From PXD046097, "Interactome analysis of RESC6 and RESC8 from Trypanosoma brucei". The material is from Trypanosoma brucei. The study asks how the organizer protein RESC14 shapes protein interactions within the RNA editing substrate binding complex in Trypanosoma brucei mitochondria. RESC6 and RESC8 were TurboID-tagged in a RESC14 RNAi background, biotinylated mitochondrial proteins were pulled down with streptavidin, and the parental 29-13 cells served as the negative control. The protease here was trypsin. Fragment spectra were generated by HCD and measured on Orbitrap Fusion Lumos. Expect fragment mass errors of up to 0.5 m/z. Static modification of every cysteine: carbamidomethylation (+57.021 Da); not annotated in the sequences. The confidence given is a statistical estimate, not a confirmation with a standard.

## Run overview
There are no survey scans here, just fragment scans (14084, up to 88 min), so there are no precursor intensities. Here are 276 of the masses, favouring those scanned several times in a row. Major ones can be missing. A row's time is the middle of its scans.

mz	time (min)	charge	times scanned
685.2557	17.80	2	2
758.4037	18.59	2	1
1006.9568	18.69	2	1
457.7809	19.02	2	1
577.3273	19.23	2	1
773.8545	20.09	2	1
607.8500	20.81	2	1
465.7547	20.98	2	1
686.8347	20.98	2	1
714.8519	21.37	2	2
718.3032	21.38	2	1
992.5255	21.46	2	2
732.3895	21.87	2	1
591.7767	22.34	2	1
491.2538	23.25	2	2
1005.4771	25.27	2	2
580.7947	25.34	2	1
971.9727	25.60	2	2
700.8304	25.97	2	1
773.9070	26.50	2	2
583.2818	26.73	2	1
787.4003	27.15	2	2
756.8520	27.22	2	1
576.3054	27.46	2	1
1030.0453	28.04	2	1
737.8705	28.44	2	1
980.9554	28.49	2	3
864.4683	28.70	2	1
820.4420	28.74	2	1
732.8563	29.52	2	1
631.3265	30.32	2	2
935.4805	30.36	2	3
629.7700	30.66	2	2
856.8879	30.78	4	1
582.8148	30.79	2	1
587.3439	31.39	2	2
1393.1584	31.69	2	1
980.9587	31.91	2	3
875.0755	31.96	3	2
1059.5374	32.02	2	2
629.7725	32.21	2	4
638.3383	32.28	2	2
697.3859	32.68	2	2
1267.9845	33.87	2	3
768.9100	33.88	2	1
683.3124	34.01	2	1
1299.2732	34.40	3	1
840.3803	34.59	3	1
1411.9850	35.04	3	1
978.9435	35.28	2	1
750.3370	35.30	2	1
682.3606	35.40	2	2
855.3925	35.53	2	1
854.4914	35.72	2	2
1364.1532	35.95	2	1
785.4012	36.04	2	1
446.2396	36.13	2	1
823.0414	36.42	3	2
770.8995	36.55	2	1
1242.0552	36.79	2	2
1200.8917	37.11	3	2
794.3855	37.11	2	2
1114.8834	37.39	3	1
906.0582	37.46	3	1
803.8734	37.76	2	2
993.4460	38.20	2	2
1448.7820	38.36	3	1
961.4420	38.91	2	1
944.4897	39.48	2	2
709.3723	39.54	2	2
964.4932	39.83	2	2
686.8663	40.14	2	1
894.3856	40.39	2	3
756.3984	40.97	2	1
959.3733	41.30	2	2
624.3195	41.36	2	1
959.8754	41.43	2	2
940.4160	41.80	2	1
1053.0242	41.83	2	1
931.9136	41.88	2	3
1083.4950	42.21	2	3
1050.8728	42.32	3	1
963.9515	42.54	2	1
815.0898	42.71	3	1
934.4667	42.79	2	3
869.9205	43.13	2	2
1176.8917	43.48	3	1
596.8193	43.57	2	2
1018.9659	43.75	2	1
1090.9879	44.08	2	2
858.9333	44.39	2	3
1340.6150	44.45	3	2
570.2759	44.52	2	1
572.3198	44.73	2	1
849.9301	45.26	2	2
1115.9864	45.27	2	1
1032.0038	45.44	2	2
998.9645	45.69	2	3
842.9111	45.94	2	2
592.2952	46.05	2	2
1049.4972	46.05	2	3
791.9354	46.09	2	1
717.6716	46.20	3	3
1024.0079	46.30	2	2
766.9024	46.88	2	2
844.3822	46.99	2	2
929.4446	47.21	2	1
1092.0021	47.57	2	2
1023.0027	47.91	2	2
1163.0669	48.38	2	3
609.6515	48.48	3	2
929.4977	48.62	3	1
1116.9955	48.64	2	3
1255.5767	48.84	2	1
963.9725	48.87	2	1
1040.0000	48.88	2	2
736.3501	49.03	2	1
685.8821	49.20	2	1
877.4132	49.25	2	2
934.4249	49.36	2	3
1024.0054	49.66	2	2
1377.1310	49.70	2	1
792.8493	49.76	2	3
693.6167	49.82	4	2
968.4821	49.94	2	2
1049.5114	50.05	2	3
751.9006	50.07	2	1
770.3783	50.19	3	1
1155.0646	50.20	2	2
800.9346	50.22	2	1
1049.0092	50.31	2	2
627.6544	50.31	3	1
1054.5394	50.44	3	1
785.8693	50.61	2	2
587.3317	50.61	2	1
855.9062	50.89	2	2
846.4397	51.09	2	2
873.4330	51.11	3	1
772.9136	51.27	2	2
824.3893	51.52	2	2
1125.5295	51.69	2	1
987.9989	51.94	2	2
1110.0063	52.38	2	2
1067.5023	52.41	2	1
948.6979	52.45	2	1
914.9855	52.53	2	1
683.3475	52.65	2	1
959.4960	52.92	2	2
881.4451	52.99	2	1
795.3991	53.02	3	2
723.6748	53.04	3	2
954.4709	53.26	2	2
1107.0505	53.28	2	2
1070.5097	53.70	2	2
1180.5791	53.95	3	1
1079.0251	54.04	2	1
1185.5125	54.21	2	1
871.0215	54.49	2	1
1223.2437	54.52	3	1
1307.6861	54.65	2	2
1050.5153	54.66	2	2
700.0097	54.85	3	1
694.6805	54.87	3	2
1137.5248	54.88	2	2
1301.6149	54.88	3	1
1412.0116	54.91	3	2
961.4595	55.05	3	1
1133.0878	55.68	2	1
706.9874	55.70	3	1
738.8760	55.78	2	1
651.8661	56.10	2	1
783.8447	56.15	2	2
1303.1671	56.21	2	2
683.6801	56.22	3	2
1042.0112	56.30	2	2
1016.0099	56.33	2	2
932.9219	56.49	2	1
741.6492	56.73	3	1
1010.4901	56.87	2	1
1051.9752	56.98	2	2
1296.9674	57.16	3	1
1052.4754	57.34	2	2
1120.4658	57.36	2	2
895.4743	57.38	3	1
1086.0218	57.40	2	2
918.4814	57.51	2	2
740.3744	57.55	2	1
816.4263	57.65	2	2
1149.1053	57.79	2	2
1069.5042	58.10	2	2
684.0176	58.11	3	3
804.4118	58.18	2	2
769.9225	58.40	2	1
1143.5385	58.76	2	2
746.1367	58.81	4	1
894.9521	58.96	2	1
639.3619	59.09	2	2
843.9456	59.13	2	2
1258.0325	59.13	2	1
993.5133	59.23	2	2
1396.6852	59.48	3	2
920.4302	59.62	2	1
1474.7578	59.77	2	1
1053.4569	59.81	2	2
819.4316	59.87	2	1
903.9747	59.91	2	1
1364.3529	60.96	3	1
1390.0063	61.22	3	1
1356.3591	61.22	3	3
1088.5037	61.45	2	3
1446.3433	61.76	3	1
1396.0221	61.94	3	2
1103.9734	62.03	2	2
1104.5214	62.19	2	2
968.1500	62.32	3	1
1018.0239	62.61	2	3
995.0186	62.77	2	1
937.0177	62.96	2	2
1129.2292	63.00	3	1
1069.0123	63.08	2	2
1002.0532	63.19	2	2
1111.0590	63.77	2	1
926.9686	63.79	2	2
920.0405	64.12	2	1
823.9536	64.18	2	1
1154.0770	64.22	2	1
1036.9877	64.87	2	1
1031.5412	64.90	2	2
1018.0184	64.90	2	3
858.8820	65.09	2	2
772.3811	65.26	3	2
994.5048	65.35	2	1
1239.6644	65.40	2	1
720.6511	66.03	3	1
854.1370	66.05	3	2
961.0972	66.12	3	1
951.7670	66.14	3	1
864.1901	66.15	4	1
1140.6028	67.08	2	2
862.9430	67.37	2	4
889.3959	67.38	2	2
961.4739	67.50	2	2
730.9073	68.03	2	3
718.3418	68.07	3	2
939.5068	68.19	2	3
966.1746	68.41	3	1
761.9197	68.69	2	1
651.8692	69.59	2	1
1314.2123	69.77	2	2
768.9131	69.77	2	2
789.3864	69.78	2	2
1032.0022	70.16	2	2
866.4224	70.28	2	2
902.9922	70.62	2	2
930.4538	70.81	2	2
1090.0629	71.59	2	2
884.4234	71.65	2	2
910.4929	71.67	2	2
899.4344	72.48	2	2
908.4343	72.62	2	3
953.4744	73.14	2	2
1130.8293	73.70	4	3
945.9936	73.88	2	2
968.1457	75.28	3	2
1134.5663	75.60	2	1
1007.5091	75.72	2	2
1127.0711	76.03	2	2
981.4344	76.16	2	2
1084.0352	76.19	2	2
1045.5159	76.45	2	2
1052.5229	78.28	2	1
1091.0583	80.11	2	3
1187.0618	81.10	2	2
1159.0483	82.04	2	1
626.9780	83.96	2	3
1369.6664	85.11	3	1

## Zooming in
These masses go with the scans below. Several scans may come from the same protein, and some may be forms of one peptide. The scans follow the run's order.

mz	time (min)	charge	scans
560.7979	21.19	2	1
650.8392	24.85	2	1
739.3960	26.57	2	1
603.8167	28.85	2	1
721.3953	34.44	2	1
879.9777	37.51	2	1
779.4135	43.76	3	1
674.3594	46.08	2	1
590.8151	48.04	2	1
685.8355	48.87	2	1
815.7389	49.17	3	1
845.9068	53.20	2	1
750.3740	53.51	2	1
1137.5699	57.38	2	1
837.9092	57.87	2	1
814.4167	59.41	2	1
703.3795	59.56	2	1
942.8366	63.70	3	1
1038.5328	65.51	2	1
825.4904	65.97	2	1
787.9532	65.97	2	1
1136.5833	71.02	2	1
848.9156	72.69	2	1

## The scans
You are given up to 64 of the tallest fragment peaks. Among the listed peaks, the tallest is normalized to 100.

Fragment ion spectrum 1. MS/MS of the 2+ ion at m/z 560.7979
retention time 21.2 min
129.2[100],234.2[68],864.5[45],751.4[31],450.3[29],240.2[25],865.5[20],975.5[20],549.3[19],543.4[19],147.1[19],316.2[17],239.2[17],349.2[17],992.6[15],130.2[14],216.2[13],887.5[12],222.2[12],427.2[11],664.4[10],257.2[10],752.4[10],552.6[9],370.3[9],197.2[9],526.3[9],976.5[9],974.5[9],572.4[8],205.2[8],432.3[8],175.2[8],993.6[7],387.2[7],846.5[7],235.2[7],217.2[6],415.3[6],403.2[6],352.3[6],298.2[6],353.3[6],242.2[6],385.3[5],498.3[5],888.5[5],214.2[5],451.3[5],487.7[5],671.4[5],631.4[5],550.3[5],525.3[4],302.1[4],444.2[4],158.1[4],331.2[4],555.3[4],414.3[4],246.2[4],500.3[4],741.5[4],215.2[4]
Identified fragments: 129.2 [y1-H2O], 234.2 [y2], 864.5 [y8], 751.4 [y7], 450.3 [y4], 240.2 [b2-NH3], 865.5 [y8 iso1], 975.5 [y9-NH3], 549.3 [y5], 147.1 [y1], 239.2 [b2-H2O], 349.2 [y3], 992.6 [y9], 216.2 [y2-H2O], 887.5 [b8], 664.4 [y6], 257.2 [b2], 752.4 [y7 iso1], 370.3 [b3], 976.5 [y9-NH3 iso1], 974.5 [b9], 572.4 [b5], 432.3 [y4-H2O], 993.6 [y9 iso1], 846.5 [y8-H2O], 352.3 [b3-H2O], 888.5 [b8 iso1], 451.3 [y4 iso1], 671.4 [b6], 550.3 [y5 iso1], 331.2 [y3-H2O], 555.3 [b5-NH3]
Candidates, best first: {"KQLSDVTDSK": "99%"}
Protein: IF rod domain-containing protein (Tb11.52.0008, Q382P4)

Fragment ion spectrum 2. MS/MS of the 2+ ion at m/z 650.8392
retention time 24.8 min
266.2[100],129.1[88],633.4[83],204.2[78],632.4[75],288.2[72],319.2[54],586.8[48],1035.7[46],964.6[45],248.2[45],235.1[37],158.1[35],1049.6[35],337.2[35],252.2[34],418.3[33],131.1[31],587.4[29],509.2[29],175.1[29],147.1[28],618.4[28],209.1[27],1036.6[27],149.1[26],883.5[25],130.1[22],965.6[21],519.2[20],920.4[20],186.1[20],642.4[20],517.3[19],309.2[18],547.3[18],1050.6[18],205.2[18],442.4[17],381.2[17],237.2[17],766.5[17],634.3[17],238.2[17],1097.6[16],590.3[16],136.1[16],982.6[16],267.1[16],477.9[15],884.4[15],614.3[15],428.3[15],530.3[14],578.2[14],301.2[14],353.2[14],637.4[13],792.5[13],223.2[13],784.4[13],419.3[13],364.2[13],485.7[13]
Identified fragments: 266.2 [b3], 129.1 [b2 or y1-H2O], 204.2 [y2], 319.2 [y3], 586.8 [y11++], 1035.7 [y10], 964.6 [y9], 248.2 [b3-H2O], 337.2 [b4], 418.3 [y4], 509.2 [b6], 147.1 [y1], 1036.6 [y10 iso1], 883.5 [b9], 186.1 [y2-H2O], 517.3 [y5], 309.2 [a4], 442.4 [b9++], 766.5 [b8-H2O], 1097.6 [b11], 982.6 [b10], 884.4 [b9 iso1], 301.2 [y3-H2O], 637.4 [b7], 792.5 [y7], 784.4 [b8], 419.3 [y4 iso1]
Candidates, best first: {"GAHAGDKFVVDGK": "99%"}
Protein: Chaperone protein DNAJ, putative (Tb11.01.6780, Q381S2)

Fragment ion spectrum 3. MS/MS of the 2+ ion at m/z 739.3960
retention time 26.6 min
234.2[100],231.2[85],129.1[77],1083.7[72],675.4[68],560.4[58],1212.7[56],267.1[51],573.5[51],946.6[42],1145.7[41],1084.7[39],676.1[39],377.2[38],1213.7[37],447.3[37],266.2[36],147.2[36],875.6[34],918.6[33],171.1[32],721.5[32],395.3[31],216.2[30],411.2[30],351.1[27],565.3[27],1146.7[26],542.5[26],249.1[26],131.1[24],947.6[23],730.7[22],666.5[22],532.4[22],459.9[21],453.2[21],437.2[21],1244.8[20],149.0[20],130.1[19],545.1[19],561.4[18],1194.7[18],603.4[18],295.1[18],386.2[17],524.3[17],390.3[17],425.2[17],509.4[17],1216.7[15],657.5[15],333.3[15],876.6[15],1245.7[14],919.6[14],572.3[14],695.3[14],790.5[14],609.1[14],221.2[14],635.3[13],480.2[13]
Identified fragments: 234.2 [y2], 129.1 [y1-H2O], 1083.7 [y11], 675.4 [y7], 560.4 [y6], 1212.7 [y12], 573.5 [b11++], 946.6 [y10], 1145.7 [b11], 1084.7 [y11 iso1], 377.2 [b3-H2O], 1213.7 [y12 iso1], 447.3 [y5], 266.2 [b2], 147.2 [y1], 875.6 [y9], 918.6 [b8], 395.3 [b3], 1146.7 [b11 iso1], 542.5 [y11++], 947.6 [y10 iso1], 730.7 [parent-H2O++], 666.5 [b13++ or y13-H2O++], 532.4 [b4], 459.9 [b8++], 1244.8 [b12], 545.1 [b10++], 561.4 [y6 iso1], 1194.7 [y12-H2O], 603.4 [b5], 390.3 [y4], 1216.7 [a12], 333.3 [y3], 876.6 [y9 iso1], 1245.7 [b12 iso1], 919.6 [b8 iso1]
Candidates, best first: {"KHEHASLDLGGVSK": "99%"}
Protein: fumarate reductase (NADH) (Tb05.28F8.460, Q57W38)

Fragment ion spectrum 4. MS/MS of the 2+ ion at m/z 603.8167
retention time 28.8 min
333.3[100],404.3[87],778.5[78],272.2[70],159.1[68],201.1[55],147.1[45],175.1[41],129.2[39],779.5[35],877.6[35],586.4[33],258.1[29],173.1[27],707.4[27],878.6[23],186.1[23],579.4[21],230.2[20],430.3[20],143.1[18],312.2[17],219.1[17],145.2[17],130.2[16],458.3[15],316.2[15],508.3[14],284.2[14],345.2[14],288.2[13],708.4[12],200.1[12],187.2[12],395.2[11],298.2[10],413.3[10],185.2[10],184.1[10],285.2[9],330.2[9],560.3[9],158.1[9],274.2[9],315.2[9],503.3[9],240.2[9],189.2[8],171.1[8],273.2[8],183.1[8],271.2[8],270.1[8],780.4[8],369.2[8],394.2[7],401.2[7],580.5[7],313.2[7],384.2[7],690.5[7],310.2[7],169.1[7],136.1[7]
Identified fragments: 778.5 [y7], 175.1 [y1], 779.5 [y7 iso1], 877.6 [y8], 707.4 [y6], 878.6 [y8 iso1], 579.4 [y5], 312.2 [b4-H2O], 145.2 [b2], 508.3 [y4], 345.2 [y3], 708.4 [y6 iso1], 184.1 [b3-H2O], 330.2 [b4], 274.2 [y2], 503.3 [y9++], 401.2 [a5], 580.5 [y5 iso1], 690.5 [y6-NH3], 136.1 [imm Y]
Candidates, best first: {"GSGQVAQAYAVR": "99%"}
Protein: 40S ribosomal protein S16, putative (Tb07.29K4.50, Q57VV0)

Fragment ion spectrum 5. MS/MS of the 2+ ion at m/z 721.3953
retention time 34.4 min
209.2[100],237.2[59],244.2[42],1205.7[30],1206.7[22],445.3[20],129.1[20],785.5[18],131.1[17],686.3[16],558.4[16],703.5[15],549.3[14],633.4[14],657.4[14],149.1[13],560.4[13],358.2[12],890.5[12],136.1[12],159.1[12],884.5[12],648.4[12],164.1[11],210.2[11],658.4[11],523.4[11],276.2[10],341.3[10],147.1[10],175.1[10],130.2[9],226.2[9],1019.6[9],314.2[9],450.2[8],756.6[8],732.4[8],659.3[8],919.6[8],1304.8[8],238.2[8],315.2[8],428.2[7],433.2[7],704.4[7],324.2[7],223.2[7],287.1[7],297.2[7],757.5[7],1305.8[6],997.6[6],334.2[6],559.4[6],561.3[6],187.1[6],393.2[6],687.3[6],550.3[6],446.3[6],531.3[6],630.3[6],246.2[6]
Identified fragments: 209.2 [a2], 237.2 [b2], 244.2 [y2], 1205.7 [y11], 1206.7 [y11 iso1], 445.3 [y4], 129.1 [y1-H2O], 785.5 [b7], 686.3 [b6], 558.4 [y5], 657.4 [y6], 358.2 [y3], 136.1 [imm Y], 884.5 [b8], 648.4 [b12++], 523.4 [b5], 341.3 [y3-NH3], 147.1 [y1], 226.2 [y2-H2O], 756.6 [y7], 919.6 [y8], 1304.8 [y12], 428.2 [y4-NH3], 324.2 [b3], 1305.8 [y12 iso1], 997.6 [b9], 559.4 [y5 iso1], 393.2 [b7++], 687.3 [b6 iso1], 446.3 [y4 iso1]
Candidates, best first: {"HVSQAYVVLSNPK": "99%"}
Protein: Chaperone protein DNAJ, putative (Tb11.01.6780, Q381S2)

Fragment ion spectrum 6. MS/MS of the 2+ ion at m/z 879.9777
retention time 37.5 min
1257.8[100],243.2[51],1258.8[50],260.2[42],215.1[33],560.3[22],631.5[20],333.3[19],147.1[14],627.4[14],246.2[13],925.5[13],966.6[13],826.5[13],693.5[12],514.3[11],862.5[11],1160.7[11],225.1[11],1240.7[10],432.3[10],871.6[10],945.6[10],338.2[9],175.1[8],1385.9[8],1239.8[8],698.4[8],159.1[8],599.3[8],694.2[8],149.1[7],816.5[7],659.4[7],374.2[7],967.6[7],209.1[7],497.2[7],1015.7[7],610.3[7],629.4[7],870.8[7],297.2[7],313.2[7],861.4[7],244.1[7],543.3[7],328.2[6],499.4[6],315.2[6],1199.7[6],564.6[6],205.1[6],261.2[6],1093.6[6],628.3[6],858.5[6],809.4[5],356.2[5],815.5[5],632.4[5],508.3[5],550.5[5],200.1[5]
Identified fragments: 1257.8 [y12], 243.2 [b2], 1258.8 [y12 iso1], 215.1 [a2], 560.3 [y5], 631.5 [y6], 333.3 [y3], 147.1 [y1], 246.2 [y2], 693.5 [y13++], 1160.7 [y11], 225.1 [b2-H2O], 1240.7 [y12-NH3], 432.3 [y4], 945.6 [y9], 1385.9 [y13], 1239.8 [y12-H2O], 599.3 [b5], 374.2 [b3], 629.4 [y12++], 543.3 [y5-NH3], 315.2 [y3-H2O], 1199.7 [b11], 858.5 [y8], 356.2 [b3-H2O], 815.5 [y15++], 632.4 [y6 iso1], 508.3 [b9++]
Candidates, best first: {"ELMKPSQSNIAQVSVK": "99%"}
Protein: fumarate reductase (NADH) (Tb05.28F8.460, Q57W38)

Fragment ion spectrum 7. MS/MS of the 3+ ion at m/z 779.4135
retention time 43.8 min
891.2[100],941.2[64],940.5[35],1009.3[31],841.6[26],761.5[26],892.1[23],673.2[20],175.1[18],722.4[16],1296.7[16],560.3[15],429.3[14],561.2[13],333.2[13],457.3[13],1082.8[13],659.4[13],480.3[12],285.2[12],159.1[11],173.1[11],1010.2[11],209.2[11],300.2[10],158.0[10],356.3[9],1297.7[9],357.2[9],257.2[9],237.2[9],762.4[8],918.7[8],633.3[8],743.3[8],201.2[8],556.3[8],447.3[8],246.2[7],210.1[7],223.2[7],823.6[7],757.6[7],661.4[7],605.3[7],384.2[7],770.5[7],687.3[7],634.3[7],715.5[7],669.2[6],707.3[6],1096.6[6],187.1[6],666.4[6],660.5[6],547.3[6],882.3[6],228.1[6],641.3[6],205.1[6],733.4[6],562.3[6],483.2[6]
Identified fragments: 891.2 [y16++], 940.5 [y17++], 1009.3 [y18++], 841.6 [y15++], 673.2 [y18+++], 175.1 [y1], 722.4 [y6], 1296.7 [y12], 560.3 [b10-H2O++], 457.3 [b4], 1082.8 [y19++], 659.4 [b18+++], 173.1 [b2], 158.0 [y1-NH3], 1297.7 [y12 iso1], 556.3 [b5], 823.6 [y7], 757.6 [b14++]
Candidates, best first: {"TAFHVVTQRPGFATTPYTVSR": "99%"}
Protein: Succinate dehydrogenase, putative (Tb09.160.4380, Q38EW9)

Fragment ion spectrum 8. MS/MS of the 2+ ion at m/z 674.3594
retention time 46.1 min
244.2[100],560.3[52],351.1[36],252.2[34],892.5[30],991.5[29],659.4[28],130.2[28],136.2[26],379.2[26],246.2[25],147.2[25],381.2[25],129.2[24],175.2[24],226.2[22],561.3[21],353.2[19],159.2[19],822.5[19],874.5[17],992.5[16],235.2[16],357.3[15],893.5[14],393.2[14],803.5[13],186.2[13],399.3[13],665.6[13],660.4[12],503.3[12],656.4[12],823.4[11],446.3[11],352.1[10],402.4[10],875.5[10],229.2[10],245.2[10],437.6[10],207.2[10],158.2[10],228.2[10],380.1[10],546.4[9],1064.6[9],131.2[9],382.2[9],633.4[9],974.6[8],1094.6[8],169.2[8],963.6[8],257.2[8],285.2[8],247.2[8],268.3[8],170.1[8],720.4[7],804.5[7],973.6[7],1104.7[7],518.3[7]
Identified fragments: 244.2 [y2], 252.2 [b2], 892.5 [b8], 991.5 [b9], 147.2 [y1], 381.2 [b3-H2O], 129.2 [y1-H2O], 226.2 [y2-H2O], 874.5 [b8-H2O], 992.5 [b9 iso1], 235.2 [b2-NH3], 357.3 [y3], 893.5 [b8 iso1], 803.5 [b7-H2O], 399.3 [b3], 665.6 [parent-H2O++], 546.4 [b4], 633.4 [b5], 963.6 [a9], 720.4 [b6], 973.6 [b9-H2O], 1104.7 [b10], 518.3 [a4]
Candidates, best first: {"HNFFSSTAVIPK": "99%"}
Protein: Chaperone protein DNAJ, putative (Tb11.01.6780, Q381S2)

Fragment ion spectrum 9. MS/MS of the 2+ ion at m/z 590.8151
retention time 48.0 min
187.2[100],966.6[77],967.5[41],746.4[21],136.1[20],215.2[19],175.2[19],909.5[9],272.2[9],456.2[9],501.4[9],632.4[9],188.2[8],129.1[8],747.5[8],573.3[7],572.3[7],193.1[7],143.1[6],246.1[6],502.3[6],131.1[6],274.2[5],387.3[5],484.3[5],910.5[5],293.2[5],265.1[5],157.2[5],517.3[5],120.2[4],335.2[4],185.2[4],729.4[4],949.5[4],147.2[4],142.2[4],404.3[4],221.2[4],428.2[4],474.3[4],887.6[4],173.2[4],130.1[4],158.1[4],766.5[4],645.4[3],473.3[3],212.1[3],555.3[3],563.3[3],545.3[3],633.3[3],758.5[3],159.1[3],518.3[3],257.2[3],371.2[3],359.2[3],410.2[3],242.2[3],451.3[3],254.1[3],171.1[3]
Identified fragments: 187.2 [a2], 966.6 [y8], 967.5 [y8 iso1], 746.4 [y6], 136.1 [imm Y], 215.2 [b2], 175.2 [y1], 909.5 [y7], 272.2 [b3], 501.4 [y4], 632.4 [y5], 747.5 [y6 iso1], 274.2 [y2], 387.3 [y3], 910.5 [y7 iso1], 157.2 [y1-H2O], 729.4 [y6-NH3], 949.5 [y8-NH3], 633.3 [y5 iso1], 257.2 [y2-NH3], 254.1 [b3-H2O]
Candidates, best first: {"TLGYNMNLVR": "99%"}
Protein: fumarate reductase (NADH) (Tb05.28F8.460, Q57W38)

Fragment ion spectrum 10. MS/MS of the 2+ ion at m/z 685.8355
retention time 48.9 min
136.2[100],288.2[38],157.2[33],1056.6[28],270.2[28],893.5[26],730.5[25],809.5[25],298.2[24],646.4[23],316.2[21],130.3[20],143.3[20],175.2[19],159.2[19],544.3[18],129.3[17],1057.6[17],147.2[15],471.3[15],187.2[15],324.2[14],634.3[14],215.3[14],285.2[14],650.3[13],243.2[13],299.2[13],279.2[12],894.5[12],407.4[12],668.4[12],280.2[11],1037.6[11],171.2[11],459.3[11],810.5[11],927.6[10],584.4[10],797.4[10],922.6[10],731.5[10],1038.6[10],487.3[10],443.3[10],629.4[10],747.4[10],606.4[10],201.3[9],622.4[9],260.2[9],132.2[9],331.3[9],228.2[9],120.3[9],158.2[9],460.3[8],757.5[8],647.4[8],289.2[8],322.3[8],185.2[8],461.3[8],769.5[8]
Identified fragments: 136.2 [imm Y], 157.2 [y1-H2O], 893.5 [b8-H2O], 809.5 [y7], 646.4 [y6], 316.2 [b3-H2O], 143.3 [a2], 175.2 [y1], 544.3 [b5-H2O], 894.5 [b8-H2O iso1], 1037.6 [y9], 171.2 [b2], 810.5 [y7 iso1], 922.6 [y8], 443.3 [y4-NH3], 331.3 [y3], 647.4 [y6 iso1]
Candidates, best first: {"GIYDLYGEEGVR": "99%"}
Protein: Chaperone protein DNAJ, putative (Tb11.01.6780, Q381S2)

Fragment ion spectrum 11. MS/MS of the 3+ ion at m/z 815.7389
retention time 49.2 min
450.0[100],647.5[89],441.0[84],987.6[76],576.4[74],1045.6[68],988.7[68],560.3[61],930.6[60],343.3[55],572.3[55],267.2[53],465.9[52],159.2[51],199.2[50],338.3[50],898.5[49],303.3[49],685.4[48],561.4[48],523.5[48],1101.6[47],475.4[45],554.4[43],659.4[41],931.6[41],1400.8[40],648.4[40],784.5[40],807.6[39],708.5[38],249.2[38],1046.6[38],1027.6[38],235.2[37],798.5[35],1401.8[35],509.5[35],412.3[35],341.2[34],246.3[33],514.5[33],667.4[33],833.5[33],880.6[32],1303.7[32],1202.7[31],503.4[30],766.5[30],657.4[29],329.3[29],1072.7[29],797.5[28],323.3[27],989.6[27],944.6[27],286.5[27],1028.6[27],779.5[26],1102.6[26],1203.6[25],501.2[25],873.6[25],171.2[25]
Identified fragments: 450.0 [b8++], 647.5 [y7], 987.6 [y10], 576.4 [y6], 1045.6 [b9], 930.6 [y9], 343.3 [b6++], 572.3 [b5], 267.2 [b2], 465.9 [y9++], 159.2 [imm W], 338.3 [b3], 898.5 [b8], 303.3 [y3], 685.4 [b6], 523.5 [b9++], 1101.6 [y11], 475.4 [y5], 554.4 [b5-H2O], 931.6 [y9 iso1], 1400.8 [y14], 648.4 [y7 iso1], 784.5 [b7], 249.2 [b2-H2O], 1046.6 [b9 iso1], 1027.6 [b9-H2O], 1401.8 [y14 iso1], 246.3 [y2], 667.4 [b6-H2O], 833.5 [y8], 1303.7 [y13], 1202.7 [y12], 766.5 [b7-H2O], 657.4 [a6], 286.5 [b5++], 1102.6 [y11 iso1], 1203.6 [y12 iso1]
Candidates, best first: {"EHAPHLVNFPTTNGPWATGDGVK": "99%"}
Protein: fumarate reductase (NADH) (Tb05.28F8.460, Q57W38)

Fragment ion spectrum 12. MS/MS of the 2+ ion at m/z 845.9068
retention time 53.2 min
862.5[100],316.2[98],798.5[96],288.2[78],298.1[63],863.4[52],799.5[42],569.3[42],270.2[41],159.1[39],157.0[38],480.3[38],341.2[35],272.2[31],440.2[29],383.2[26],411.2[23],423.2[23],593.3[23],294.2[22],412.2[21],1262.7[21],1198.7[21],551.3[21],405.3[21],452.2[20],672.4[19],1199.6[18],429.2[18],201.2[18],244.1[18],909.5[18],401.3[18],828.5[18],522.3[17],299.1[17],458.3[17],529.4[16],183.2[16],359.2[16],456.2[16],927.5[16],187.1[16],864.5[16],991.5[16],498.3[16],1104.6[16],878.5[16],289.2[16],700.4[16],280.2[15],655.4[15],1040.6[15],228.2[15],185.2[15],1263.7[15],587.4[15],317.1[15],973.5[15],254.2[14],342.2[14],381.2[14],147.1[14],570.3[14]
Identified fragments: 862.5 [y8], 316.2 [b2], 288.2 [a2], 298.1 [b2-H2O], 863.4 [y8 iso1], 569.3 [b5-H2O], 159.1 [imm W], 383.2 [y7++], 411.2 [b3-H2O], 423.2 [y3], 593.3 [y5], 294.2 [y2], 1262.7 [y12], 405.3 [y3-H2O], 672.4 [a6], 429.2 [b3], 401.3 [a3], 522.3 [y4], 991.5 [y9], 498.3 [b4-H2O], 1104.6 [y10], 700.4 [b6], 1263.7 [y12 iso1], 587.4 [b5], 973.5 [y9-H2O], 147.1 [y1], 570.3 [b5-H2O iso1]
Candidates, best first: {"EWISALEPGDAVEM(ox)K": "99%"}
Protein: fumarate reductase (NADH) (Tb05.28F8.460, Q57W38)

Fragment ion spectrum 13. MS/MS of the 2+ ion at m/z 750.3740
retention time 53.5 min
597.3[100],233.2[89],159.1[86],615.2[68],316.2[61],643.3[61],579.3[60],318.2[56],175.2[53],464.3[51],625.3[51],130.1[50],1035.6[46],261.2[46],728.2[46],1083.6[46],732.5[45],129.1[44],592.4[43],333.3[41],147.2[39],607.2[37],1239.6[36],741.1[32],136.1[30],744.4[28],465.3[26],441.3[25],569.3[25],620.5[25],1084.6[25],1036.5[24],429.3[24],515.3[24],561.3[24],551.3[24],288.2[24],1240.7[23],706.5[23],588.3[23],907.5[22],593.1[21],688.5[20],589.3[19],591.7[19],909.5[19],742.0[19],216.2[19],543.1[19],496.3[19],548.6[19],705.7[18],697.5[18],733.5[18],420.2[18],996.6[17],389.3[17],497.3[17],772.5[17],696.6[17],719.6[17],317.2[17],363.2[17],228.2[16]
Identified fragments: 233.2 [a2], 159.1 [imm W], 643.3 [y4], 318.2 [b3], 625.3 [y4-H2O], 261.2 [b2], 1083.6 [y8], 129.1 [y1-H2O], 333.3 [y2], 147.2 [y1], 1239.6 [y10], 741.1 [parent-H2O++], 136.1 [imm Y], 620.5 [y10++], 1084.6 [y8 iso1], 429.3 [b8++], 1240.7 [y10 iso1], 909.5 [y6], 496.3 [y3], 996.6 [y7], 389.3 [a4], 772.5 [y5]
Candidates, best first: {"LFGVSSHEFYWK": "99%"}
Protein: fumarate reductase (NADH) (Tb05.28F8.460, Q57W38)

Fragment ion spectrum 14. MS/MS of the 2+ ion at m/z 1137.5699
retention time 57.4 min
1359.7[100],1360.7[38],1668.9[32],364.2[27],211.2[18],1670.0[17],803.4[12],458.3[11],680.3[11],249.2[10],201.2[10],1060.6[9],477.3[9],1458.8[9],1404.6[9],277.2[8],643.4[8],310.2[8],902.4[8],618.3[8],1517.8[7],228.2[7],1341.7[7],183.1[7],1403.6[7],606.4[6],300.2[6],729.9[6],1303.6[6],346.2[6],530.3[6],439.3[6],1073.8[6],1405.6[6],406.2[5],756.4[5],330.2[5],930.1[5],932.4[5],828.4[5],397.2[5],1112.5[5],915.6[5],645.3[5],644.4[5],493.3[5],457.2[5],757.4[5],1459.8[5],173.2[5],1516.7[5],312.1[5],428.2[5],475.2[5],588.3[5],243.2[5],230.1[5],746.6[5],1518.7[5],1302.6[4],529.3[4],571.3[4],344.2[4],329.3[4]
Identified fragments: 1359.7 [y13], 1360.7 [y13 iso1], 1668.9 [y16], 364.2 [b3], 1670.0 [y16 iso1], 803.4 [y8], 458.3 [y4], 680.3 [y13++], 201.2 [b2], 1060.6 [y10], 477.3 [b4], 1458.8 [y14], 618.3 [y5], 1341.7 [y13-H2O], 183.1 [b2-H2O], 606.4 [b5], 729.9 [y14++], 346.2 [b3-H2O], 932.4 [y9], 915.6 [b8], 1459.8 [y14 iso1], 173.2 [a2], 230.1 [y2-H2O], 746.6 [y7], 344.2 [y3-NH3]
Candidates, best first: {"SLYIEPLVPSDQEGGACPLTK": "99%"}
Protein: IF rod domain-containing protein (Tb11.52.0008, Q382P4)

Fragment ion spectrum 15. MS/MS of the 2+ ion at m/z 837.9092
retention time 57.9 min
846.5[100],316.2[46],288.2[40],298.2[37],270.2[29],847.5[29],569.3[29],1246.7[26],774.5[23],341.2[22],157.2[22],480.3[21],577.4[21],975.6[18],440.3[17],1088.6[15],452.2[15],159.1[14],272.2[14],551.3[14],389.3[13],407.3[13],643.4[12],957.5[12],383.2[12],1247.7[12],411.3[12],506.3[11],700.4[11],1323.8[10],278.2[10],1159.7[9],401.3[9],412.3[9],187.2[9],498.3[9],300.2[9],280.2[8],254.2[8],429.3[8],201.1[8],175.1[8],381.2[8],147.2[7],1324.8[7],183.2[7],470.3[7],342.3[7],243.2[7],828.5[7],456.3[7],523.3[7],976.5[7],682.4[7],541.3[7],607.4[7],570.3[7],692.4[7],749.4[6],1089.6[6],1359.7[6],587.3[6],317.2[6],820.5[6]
Compared with scan 12, the neutral mass is about 16.00 Da lighter. Recurring here: scan 12's b2, b3, b5, b6 and y1. Shifted by that mass: scan 12's y2 to 278.2, y3 to 407.3, y4 to 506.3, y5 to 577.4, y8 to 846.5.
Identified fragments: 846.5 [y8], 316.2 [b2], 288.2 [a2], 298.2 [b2-H2O], 847.5 [y8 iso1], 569.3 [b5-H2O], 1246.7 [y12], 577.4 [y5], 975.6 [y9], 1088.6 [y10], 159.1 [imm W], 389.3 [y3-H2O], 407.3 [y3], 957.5 [y9-H2O], 1247.7 [y12 iso1], 411.3 [b3-H2O], 506.3 [y4], 700.4 [b6], 278.2 [y2], 1159.7 [y11], 401.3 [a3], 498.3 [b4-H2O], 429.3 [b3], 147.2 [y1], 828.5 [y8-H2O], 976.5 [y9 iso1], 682.4 [b6-H2O], 570.3 [b5-H2O iso1], 692.4 [y6], 749.4 [y7], 1089.6 [y10 iso1], 1359.7 [y13], 587.3 [b5]
Candidates, best first: {"EWISALEPGDAVEMK": "99%"}
Protein: fumarate reductase (NADH) (Tb05.28F8.460, Q57W38)

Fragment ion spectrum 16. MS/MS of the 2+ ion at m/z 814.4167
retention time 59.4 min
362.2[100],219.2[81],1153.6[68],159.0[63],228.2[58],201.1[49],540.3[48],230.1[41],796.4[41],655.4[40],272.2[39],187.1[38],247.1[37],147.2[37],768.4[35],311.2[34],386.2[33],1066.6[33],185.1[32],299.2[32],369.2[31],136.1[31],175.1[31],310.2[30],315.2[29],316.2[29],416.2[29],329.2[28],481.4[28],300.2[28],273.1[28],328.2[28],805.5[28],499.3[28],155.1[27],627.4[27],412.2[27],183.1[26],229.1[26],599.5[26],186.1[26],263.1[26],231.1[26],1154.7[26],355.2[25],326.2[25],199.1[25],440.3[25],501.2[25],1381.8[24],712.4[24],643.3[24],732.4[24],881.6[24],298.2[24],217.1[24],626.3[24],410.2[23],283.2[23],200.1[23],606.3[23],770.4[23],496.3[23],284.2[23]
Identified fragments: 362.2 [b3], 219.2 [a2], 1153.6 [y10], 540.3 [y4], 655.4 [y5], 247.1 [b2], 147.2 [y1], 768.4 [y6], 1066.6 [y9], 136.1 [imm Y], 310.2 [y2], 805.5 [parent-H2O++], 1154.7 [y10 iso1], 1381.8 [y12], 881.6 [y7], 496.3 [y8-H2O++]
Candidates, best first: {"VFDISGQLLDTEYK": "99%"}
Protein: Uncharacterized protein (Tb11.01.2960, Q383G1)

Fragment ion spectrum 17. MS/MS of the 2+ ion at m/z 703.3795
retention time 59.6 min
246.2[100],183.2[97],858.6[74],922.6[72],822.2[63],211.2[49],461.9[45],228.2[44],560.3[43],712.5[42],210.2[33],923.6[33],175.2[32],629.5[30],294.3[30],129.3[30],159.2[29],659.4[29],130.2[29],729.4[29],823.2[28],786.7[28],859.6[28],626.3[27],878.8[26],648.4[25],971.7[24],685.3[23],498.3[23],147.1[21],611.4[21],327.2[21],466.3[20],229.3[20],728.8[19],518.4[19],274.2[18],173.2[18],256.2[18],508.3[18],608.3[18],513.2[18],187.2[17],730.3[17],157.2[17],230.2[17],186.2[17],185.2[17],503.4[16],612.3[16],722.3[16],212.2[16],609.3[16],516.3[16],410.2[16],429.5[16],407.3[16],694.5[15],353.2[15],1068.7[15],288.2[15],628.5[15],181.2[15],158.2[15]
Identified fragments: 246.2 [a3], 922.6 [y8], 461.9 [y8++], 712.5 [y6], 923.6 [y8 iso1], 294.3 [y2], 129.3 [y1-H2O], 147.1 [y1], 466.3 [b5-H2O], 518.4 [y9++], 274.2 [b3], 173.2 [b2], 256.2 [b3-H2O], 508.3 [y4], 407.3 [y3], 353.2 [b4-H2O]
Candidates, best first: {"DGTPLPIGFTIM(ox)K": "99%"}
Protein: fumarate reductase (NADH) (Tb05.28F8.460, Q57W38)

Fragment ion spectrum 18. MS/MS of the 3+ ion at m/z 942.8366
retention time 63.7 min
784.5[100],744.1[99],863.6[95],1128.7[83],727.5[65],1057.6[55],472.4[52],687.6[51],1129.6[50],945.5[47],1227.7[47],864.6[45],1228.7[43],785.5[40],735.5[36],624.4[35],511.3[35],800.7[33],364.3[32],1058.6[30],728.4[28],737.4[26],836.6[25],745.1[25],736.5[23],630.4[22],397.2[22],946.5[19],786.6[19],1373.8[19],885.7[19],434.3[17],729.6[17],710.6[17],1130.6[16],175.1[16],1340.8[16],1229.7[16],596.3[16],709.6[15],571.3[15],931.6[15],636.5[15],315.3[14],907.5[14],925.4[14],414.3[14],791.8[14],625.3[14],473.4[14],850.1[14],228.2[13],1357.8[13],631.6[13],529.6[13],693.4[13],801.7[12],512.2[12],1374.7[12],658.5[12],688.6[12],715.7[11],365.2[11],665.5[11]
Identified fragments: 784.5 [y7], 744.1 [b14++], 863.6 [b8], 1128.7 [y10], 727.5 [y6], 1057.6 [y9], 687.6 [b13++], 1129.6 [y10 iso1], 1227.7 [y11], 864.6 [b8 iso1], 1228.7 [y11 iso1], 785.5 [y7 iso1], 735.5 [b7], 800.7 [b15++], 364.3 [y6++], 1058.6 [y9 iso1], 728.4 [y6 iso1], 630.4 [y5], 1373.8 [b13], 885.7 [y16++ or b17++], 434.3 [y3], 175.1 [y1], 1340.8 [y12], 636.5 [b6], 850.1 [b16++], 529.6 [b10++ or y9++], 1374.7 [b13 iso1]
Candidates, best first: {"GILTNHVQPPSDNLLVAICGPPVMQR": "99%"}
Protein: fumarate reductase (NADH) (Tb05.28F8.460, Q57W38)

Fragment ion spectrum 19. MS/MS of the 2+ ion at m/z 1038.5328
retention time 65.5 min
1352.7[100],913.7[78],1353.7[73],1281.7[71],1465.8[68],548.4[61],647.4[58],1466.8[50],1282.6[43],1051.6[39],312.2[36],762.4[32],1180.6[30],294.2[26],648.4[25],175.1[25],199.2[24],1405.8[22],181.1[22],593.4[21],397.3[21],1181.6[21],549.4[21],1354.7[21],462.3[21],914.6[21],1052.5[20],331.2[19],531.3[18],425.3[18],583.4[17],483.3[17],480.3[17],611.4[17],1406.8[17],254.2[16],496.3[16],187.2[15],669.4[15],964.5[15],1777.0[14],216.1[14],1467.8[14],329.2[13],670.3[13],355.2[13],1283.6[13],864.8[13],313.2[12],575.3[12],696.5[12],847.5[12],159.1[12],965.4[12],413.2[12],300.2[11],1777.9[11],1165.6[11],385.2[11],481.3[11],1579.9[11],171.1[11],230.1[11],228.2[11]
Identified fragments: 1352.7 [y12], 1353.7 [y12 iso1], 1281.7 [y11], 1465.8 [y13], 548.4 [y4], 647.4 [y5], 1466.8 [y13 iso1], 1282.6 [y11 iso1], 1051.6 [y9], 762.4 [y6], 1180.6 [y10], 648.4 [y5 iso1], 175.1 [y1], 593.4 [b6-H2O], 397.3 [b4], 549.4 [y4 iso1], 1052.5 [y9 iso1], 531.3 [y4-NH3], 583.4 [a6], 480.3 [b5-H2O], 611.4 [b6], 187.2 [b2], 964.5 [y8], 1777.0 [y16], 696.5 [a7], 159.1 [a2], 300.2 [b3], 1777.9 [y16 iso1]
Candidates, best first: {"EGLPTLLATESSDDVPYIR": "99%"}
Protein: EF-hand domain-containing protein (Tb10.6k15.2540, Q38AG4)

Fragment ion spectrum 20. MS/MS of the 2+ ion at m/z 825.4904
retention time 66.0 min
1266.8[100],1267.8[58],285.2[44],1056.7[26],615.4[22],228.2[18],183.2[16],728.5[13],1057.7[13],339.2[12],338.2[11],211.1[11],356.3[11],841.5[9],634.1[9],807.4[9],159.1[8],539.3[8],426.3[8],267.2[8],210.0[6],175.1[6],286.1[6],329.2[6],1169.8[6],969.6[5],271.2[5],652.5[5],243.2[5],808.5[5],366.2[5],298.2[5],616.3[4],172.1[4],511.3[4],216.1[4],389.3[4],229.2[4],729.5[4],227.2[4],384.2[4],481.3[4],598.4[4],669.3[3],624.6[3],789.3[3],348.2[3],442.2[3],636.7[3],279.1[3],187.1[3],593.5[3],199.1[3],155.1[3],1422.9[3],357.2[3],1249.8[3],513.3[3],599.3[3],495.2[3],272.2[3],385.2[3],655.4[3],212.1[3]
Identified fragments: 1266.8 [y11], 1267.8 [y11 iso1], 285.2 [b3], 1056.7 [y9], 615.4 [y5], 228.2 [b2], 728.5 [y6], 1057.7 [y9 iso1], 211.1 [b2-NH3], 356.3 [a4], 841.5 [y7], 634.1 [y11++], 267.2 [b3-H2O], 175.1 [y1], 1169.8 [y10], 969.6 [y8], 271.2 [y2-NH3], 366.2 [b4-H2O], 616.3 [y5 iso1], 389.3 [y3], 729.5 [y6 iso1], 384.2 [b4], 481.3 [b5], 598.4 [y5-NH3], 1422.9 [y13], 1249.8 [y11-NH3]
Candidates, best first: {"INGVPISQILPETLR": "99%"}
Protein: 40S ribosomal protein S16, putative (Tb07.29K4.50, Q57VV0)

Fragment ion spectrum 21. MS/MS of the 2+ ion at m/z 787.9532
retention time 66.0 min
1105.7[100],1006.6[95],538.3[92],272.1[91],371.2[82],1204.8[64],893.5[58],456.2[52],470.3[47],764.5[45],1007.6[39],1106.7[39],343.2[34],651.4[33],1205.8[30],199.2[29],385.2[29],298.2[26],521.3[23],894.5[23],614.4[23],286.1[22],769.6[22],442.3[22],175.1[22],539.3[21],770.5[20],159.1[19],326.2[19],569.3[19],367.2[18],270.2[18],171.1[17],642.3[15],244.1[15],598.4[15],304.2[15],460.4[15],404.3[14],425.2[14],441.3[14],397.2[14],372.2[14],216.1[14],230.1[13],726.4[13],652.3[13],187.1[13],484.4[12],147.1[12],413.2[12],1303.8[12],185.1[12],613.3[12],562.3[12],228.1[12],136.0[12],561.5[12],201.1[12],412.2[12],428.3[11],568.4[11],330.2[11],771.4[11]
Identified fragments: 1105.7 [y9], 1006.6 [y8], 538.3 [y4], 272.1 [b3], 371.2 [b4], 1204.8 [y10], 893.5 [y7], 470.3 [b5], 764.5 [y6], 1007.6 [y8 iso1], 1106.7 [y9 iso1], 343.2 [a4], 651.4 [y5], 1205.8 [y10 iso1], 521.3 [y4-NH3], 894.5 [y7 iso1], 442.3 [a5], 175.1 [y1], 539.3 [y4 iso1], 569.3 [b6], 244.1 [a3], 304.2 [y2], 441.3 [y3], 372.2 [b4 iso1], 652.3 [y5 iso1], 1303.8 [y11]
Candidates, best first: {"GDVVVVLELLPHER": "99%"}
Protein: Chaperone protein DNAJ, putative (Tb11.01.6780, Q381S2)

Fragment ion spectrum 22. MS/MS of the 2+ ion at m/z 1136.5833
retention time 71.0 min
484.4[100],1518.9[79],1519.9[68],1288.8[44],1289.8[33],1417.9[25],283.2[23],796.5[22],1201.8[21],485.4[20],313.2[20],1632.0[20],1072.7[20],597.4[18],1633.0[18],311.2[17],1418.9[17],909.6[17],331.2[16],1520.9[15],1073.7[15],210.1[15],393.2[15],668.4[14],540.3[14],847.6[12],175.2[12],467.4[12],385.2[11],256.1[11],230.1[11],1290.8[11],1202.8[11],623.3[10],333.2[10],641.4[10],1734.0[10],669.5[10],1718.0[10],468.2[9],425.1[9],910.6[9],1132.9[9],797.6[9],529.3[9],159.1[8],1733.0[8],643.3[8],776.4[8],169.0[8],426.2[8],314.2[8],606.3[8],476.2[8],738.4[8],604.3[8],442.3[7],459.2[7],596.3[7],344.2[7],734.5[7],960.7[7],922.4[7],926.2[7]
Identified fragments: 484.4 [y4], 1518.9 [y13], 1519.9 [y13 iso1], 1288.8 [y11], 1289.8 [y11 iso1], 1417.9 [y12], 283.2 [a2], 796.5 [y7], 1201.8 [y10], 485.4 [y4 iso1], 1632.0 [y14], 1072.7 [y9], 597.4 [y5], 1633.0 [y14 iso1], 311.2 [b2], 1418.9 [y12 iso1], 909.6 [y8], 1073.7 [y9 iso1], 668.4 [y6], 540.3 [b4], 175.2 [y1], 467.4 [y4-NH3], 1202.8 [y10 iso1], 623.3 [b5-H2O], 641.4 [b5], 1734.0 [y15 iso1], 425.1 [b3], 910.6 [y8 iso1], 797.6 [y7 iso1], 1733.0 [y15]
Candidates, best first: {"FYNDTITESEYLQAIPVLR": "99%"}
Protein: Uncharacterized protein (Tb11.02.2480, Q385T1)

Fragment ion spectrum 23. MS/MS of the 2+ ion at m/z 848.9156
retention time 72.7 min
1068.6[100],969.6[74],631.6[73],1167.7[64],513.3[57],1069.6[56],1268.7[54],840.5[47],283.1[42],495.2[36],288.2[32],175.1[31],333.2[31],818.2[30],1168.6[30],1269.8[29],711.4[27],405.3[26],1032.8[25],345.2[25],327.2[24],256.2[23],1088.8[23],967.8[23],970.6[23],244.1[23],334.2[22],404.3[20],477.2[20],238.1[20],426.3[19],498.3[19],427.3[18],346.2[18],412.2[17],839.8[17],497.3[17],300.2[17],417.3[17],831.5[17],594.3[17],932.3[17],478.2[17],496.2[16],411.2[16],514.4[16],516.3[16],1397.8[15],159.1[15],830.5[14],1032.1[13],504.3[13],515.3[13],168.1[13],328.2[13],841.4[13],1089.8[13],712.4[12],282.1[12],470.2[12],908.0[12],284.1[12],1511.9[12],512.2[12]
Identified fragments: 1068.6 [y8], 969.6 [y7], 1167.7 [y9], 513.3 [b5-NH3], 1069.6 [y8 iso1], 1268.7 [y10], 283.1 [b3-NH3], 288.2 [y2], 175.1 [y1], 1168.6 [y9 iso1], 1269.8 [y10 iso1], 711.4 [y5], 970.6 [y7 iso1], 412.2 [b4-NH3], 839.8 [parent-H2O++], 300.2 [b3], 417.3 [y3], 411.2 [b4-H2O], 514.4 [b5-NH3 iso1], 1397.8 [y11], 168.1 [b2-H2O], 712.4 [y5 iso1], 282.1 [b3-H2O], 1511.9 [y12], 512.2 [b5-H2O]
Candidates, best first: {"QGNETVVEEFFELR": "99%"}
Protein: Chaperone protein DNAJ, putative (Tb11.01.6780, Q381S2)

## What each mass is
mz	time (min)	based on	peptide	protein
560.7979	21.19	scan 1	KQLSDVTDSK	IF rod domain-containing protein (Q382P4)
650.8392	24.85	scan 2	GAHAGDKFVVDGK	Chaperone protein DNAJ, putative (Q381S2)
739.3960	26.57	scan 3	KHEHASLDLGGVSK	Tb05.28F8.460
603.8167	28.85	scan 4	GSGQVAQAYAVR	Tb07.29K4.50
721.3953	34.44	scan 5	HVSQAYVVLSNPK	Chaperone protein DNAJ, putative (Q381S2)
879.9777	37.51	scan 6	ELMKPSQSNIAQVSVK	Tb05.28F8.460
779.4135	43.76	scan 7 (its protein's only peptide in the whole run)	TAFHVVTQRPGFATTPYTVSR	Succinate dehydrogenase, putative (Q38EW9) (rests on one peptide)
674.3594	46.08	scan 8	HNFFSSTAVIPK	Chaperone protein DNAJ, putative (Q381S2)
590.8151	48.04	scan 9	TLGYNMNLVR	Tb05.28F8.460
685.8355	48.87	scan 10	GIYDLYGEEGVR	Chaperone protein DNAJ, putative (Q381S2)
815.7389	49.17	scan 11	EHAPHLVNFPTTNGPWATGDGVK	Tb05.28F8.460
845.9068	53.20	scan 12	EWISALEPGDAVEM(ox)K	Tb05.28F8.460
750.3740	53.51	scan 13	LFGVSSHEFYWK	Tb05.28F8.460
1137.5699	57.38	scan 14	SLYIEPLVPSDQEGGACPLTK	IF rod domain-containing protein (Q382P4)
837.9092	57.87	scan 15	EWISALEPGDAVEMK	Tb05.28F8.460
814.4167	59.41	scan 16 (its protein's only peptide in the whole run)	VFDISGQLLDTEYK	Uncharacterized protein (Q383G1) (rests on one peptide)
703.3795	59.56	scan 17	DGTPLPIGFTIM(ox)K	Tb05.28F8.460
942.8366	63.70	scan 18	GILTNHVQPPSDNLLVAICGPPVMQR	Tb05.28F8.460
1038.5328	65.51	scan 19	EGLPTLLATESSDDVPYIR	EF-hand domain-containing protein (Q38AG4)
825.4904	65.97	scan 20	INGVPISQILPETLR	Tb07.29K4.50
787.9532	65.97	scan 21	GDVVVVLELLPHER	Chaperone protein DNAJ, putative (Q381S2)
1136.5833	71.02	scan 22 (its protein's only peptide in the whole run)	FYNDTITESEYLQAIPVLR	Uncharacterized protein (Q385T1) (rests on one peptide)
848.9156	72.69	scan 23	QGNETVVEEFFELR	Chaperone protein DNAJ, putative (Q381S2)

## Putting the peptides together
- Scans 1 and 14: 2 peptides of IF rod domain-containing protein (Tb11.52.0008, Q382P4). These scans cover residues 84-104 and 656-665 of its 1299 residues.
- Scans 2, 5, 8, 10, 21 and 23: 6 peptides of Chaperone protein DNAJ, putative (Tb11.01.6780, Q381S2). These scans cover residues 50-62, 65-76, 124-135, 171-184, 188-200 and 210-223 of its 319 residues.
- Scans 3, 6, 9, 11, 12, 13, 15, 17 and 18: 8 peptides of fumarate reductase (NADH) (Tb05.28F8.460, Q57W38). These scans cover residues 180-193, 293-308, 508-520, 600-622, 718-729, 964-978, 1087-1112 and 1120-1129 of its 1142 residues.
- Scans 4 and 20: 2 peptides of 40S ribosomal protein S16, putative (Tb07.29K4.50, Q57VV0). These scans cover residues 37-51 and 77-88 of its 149 residues.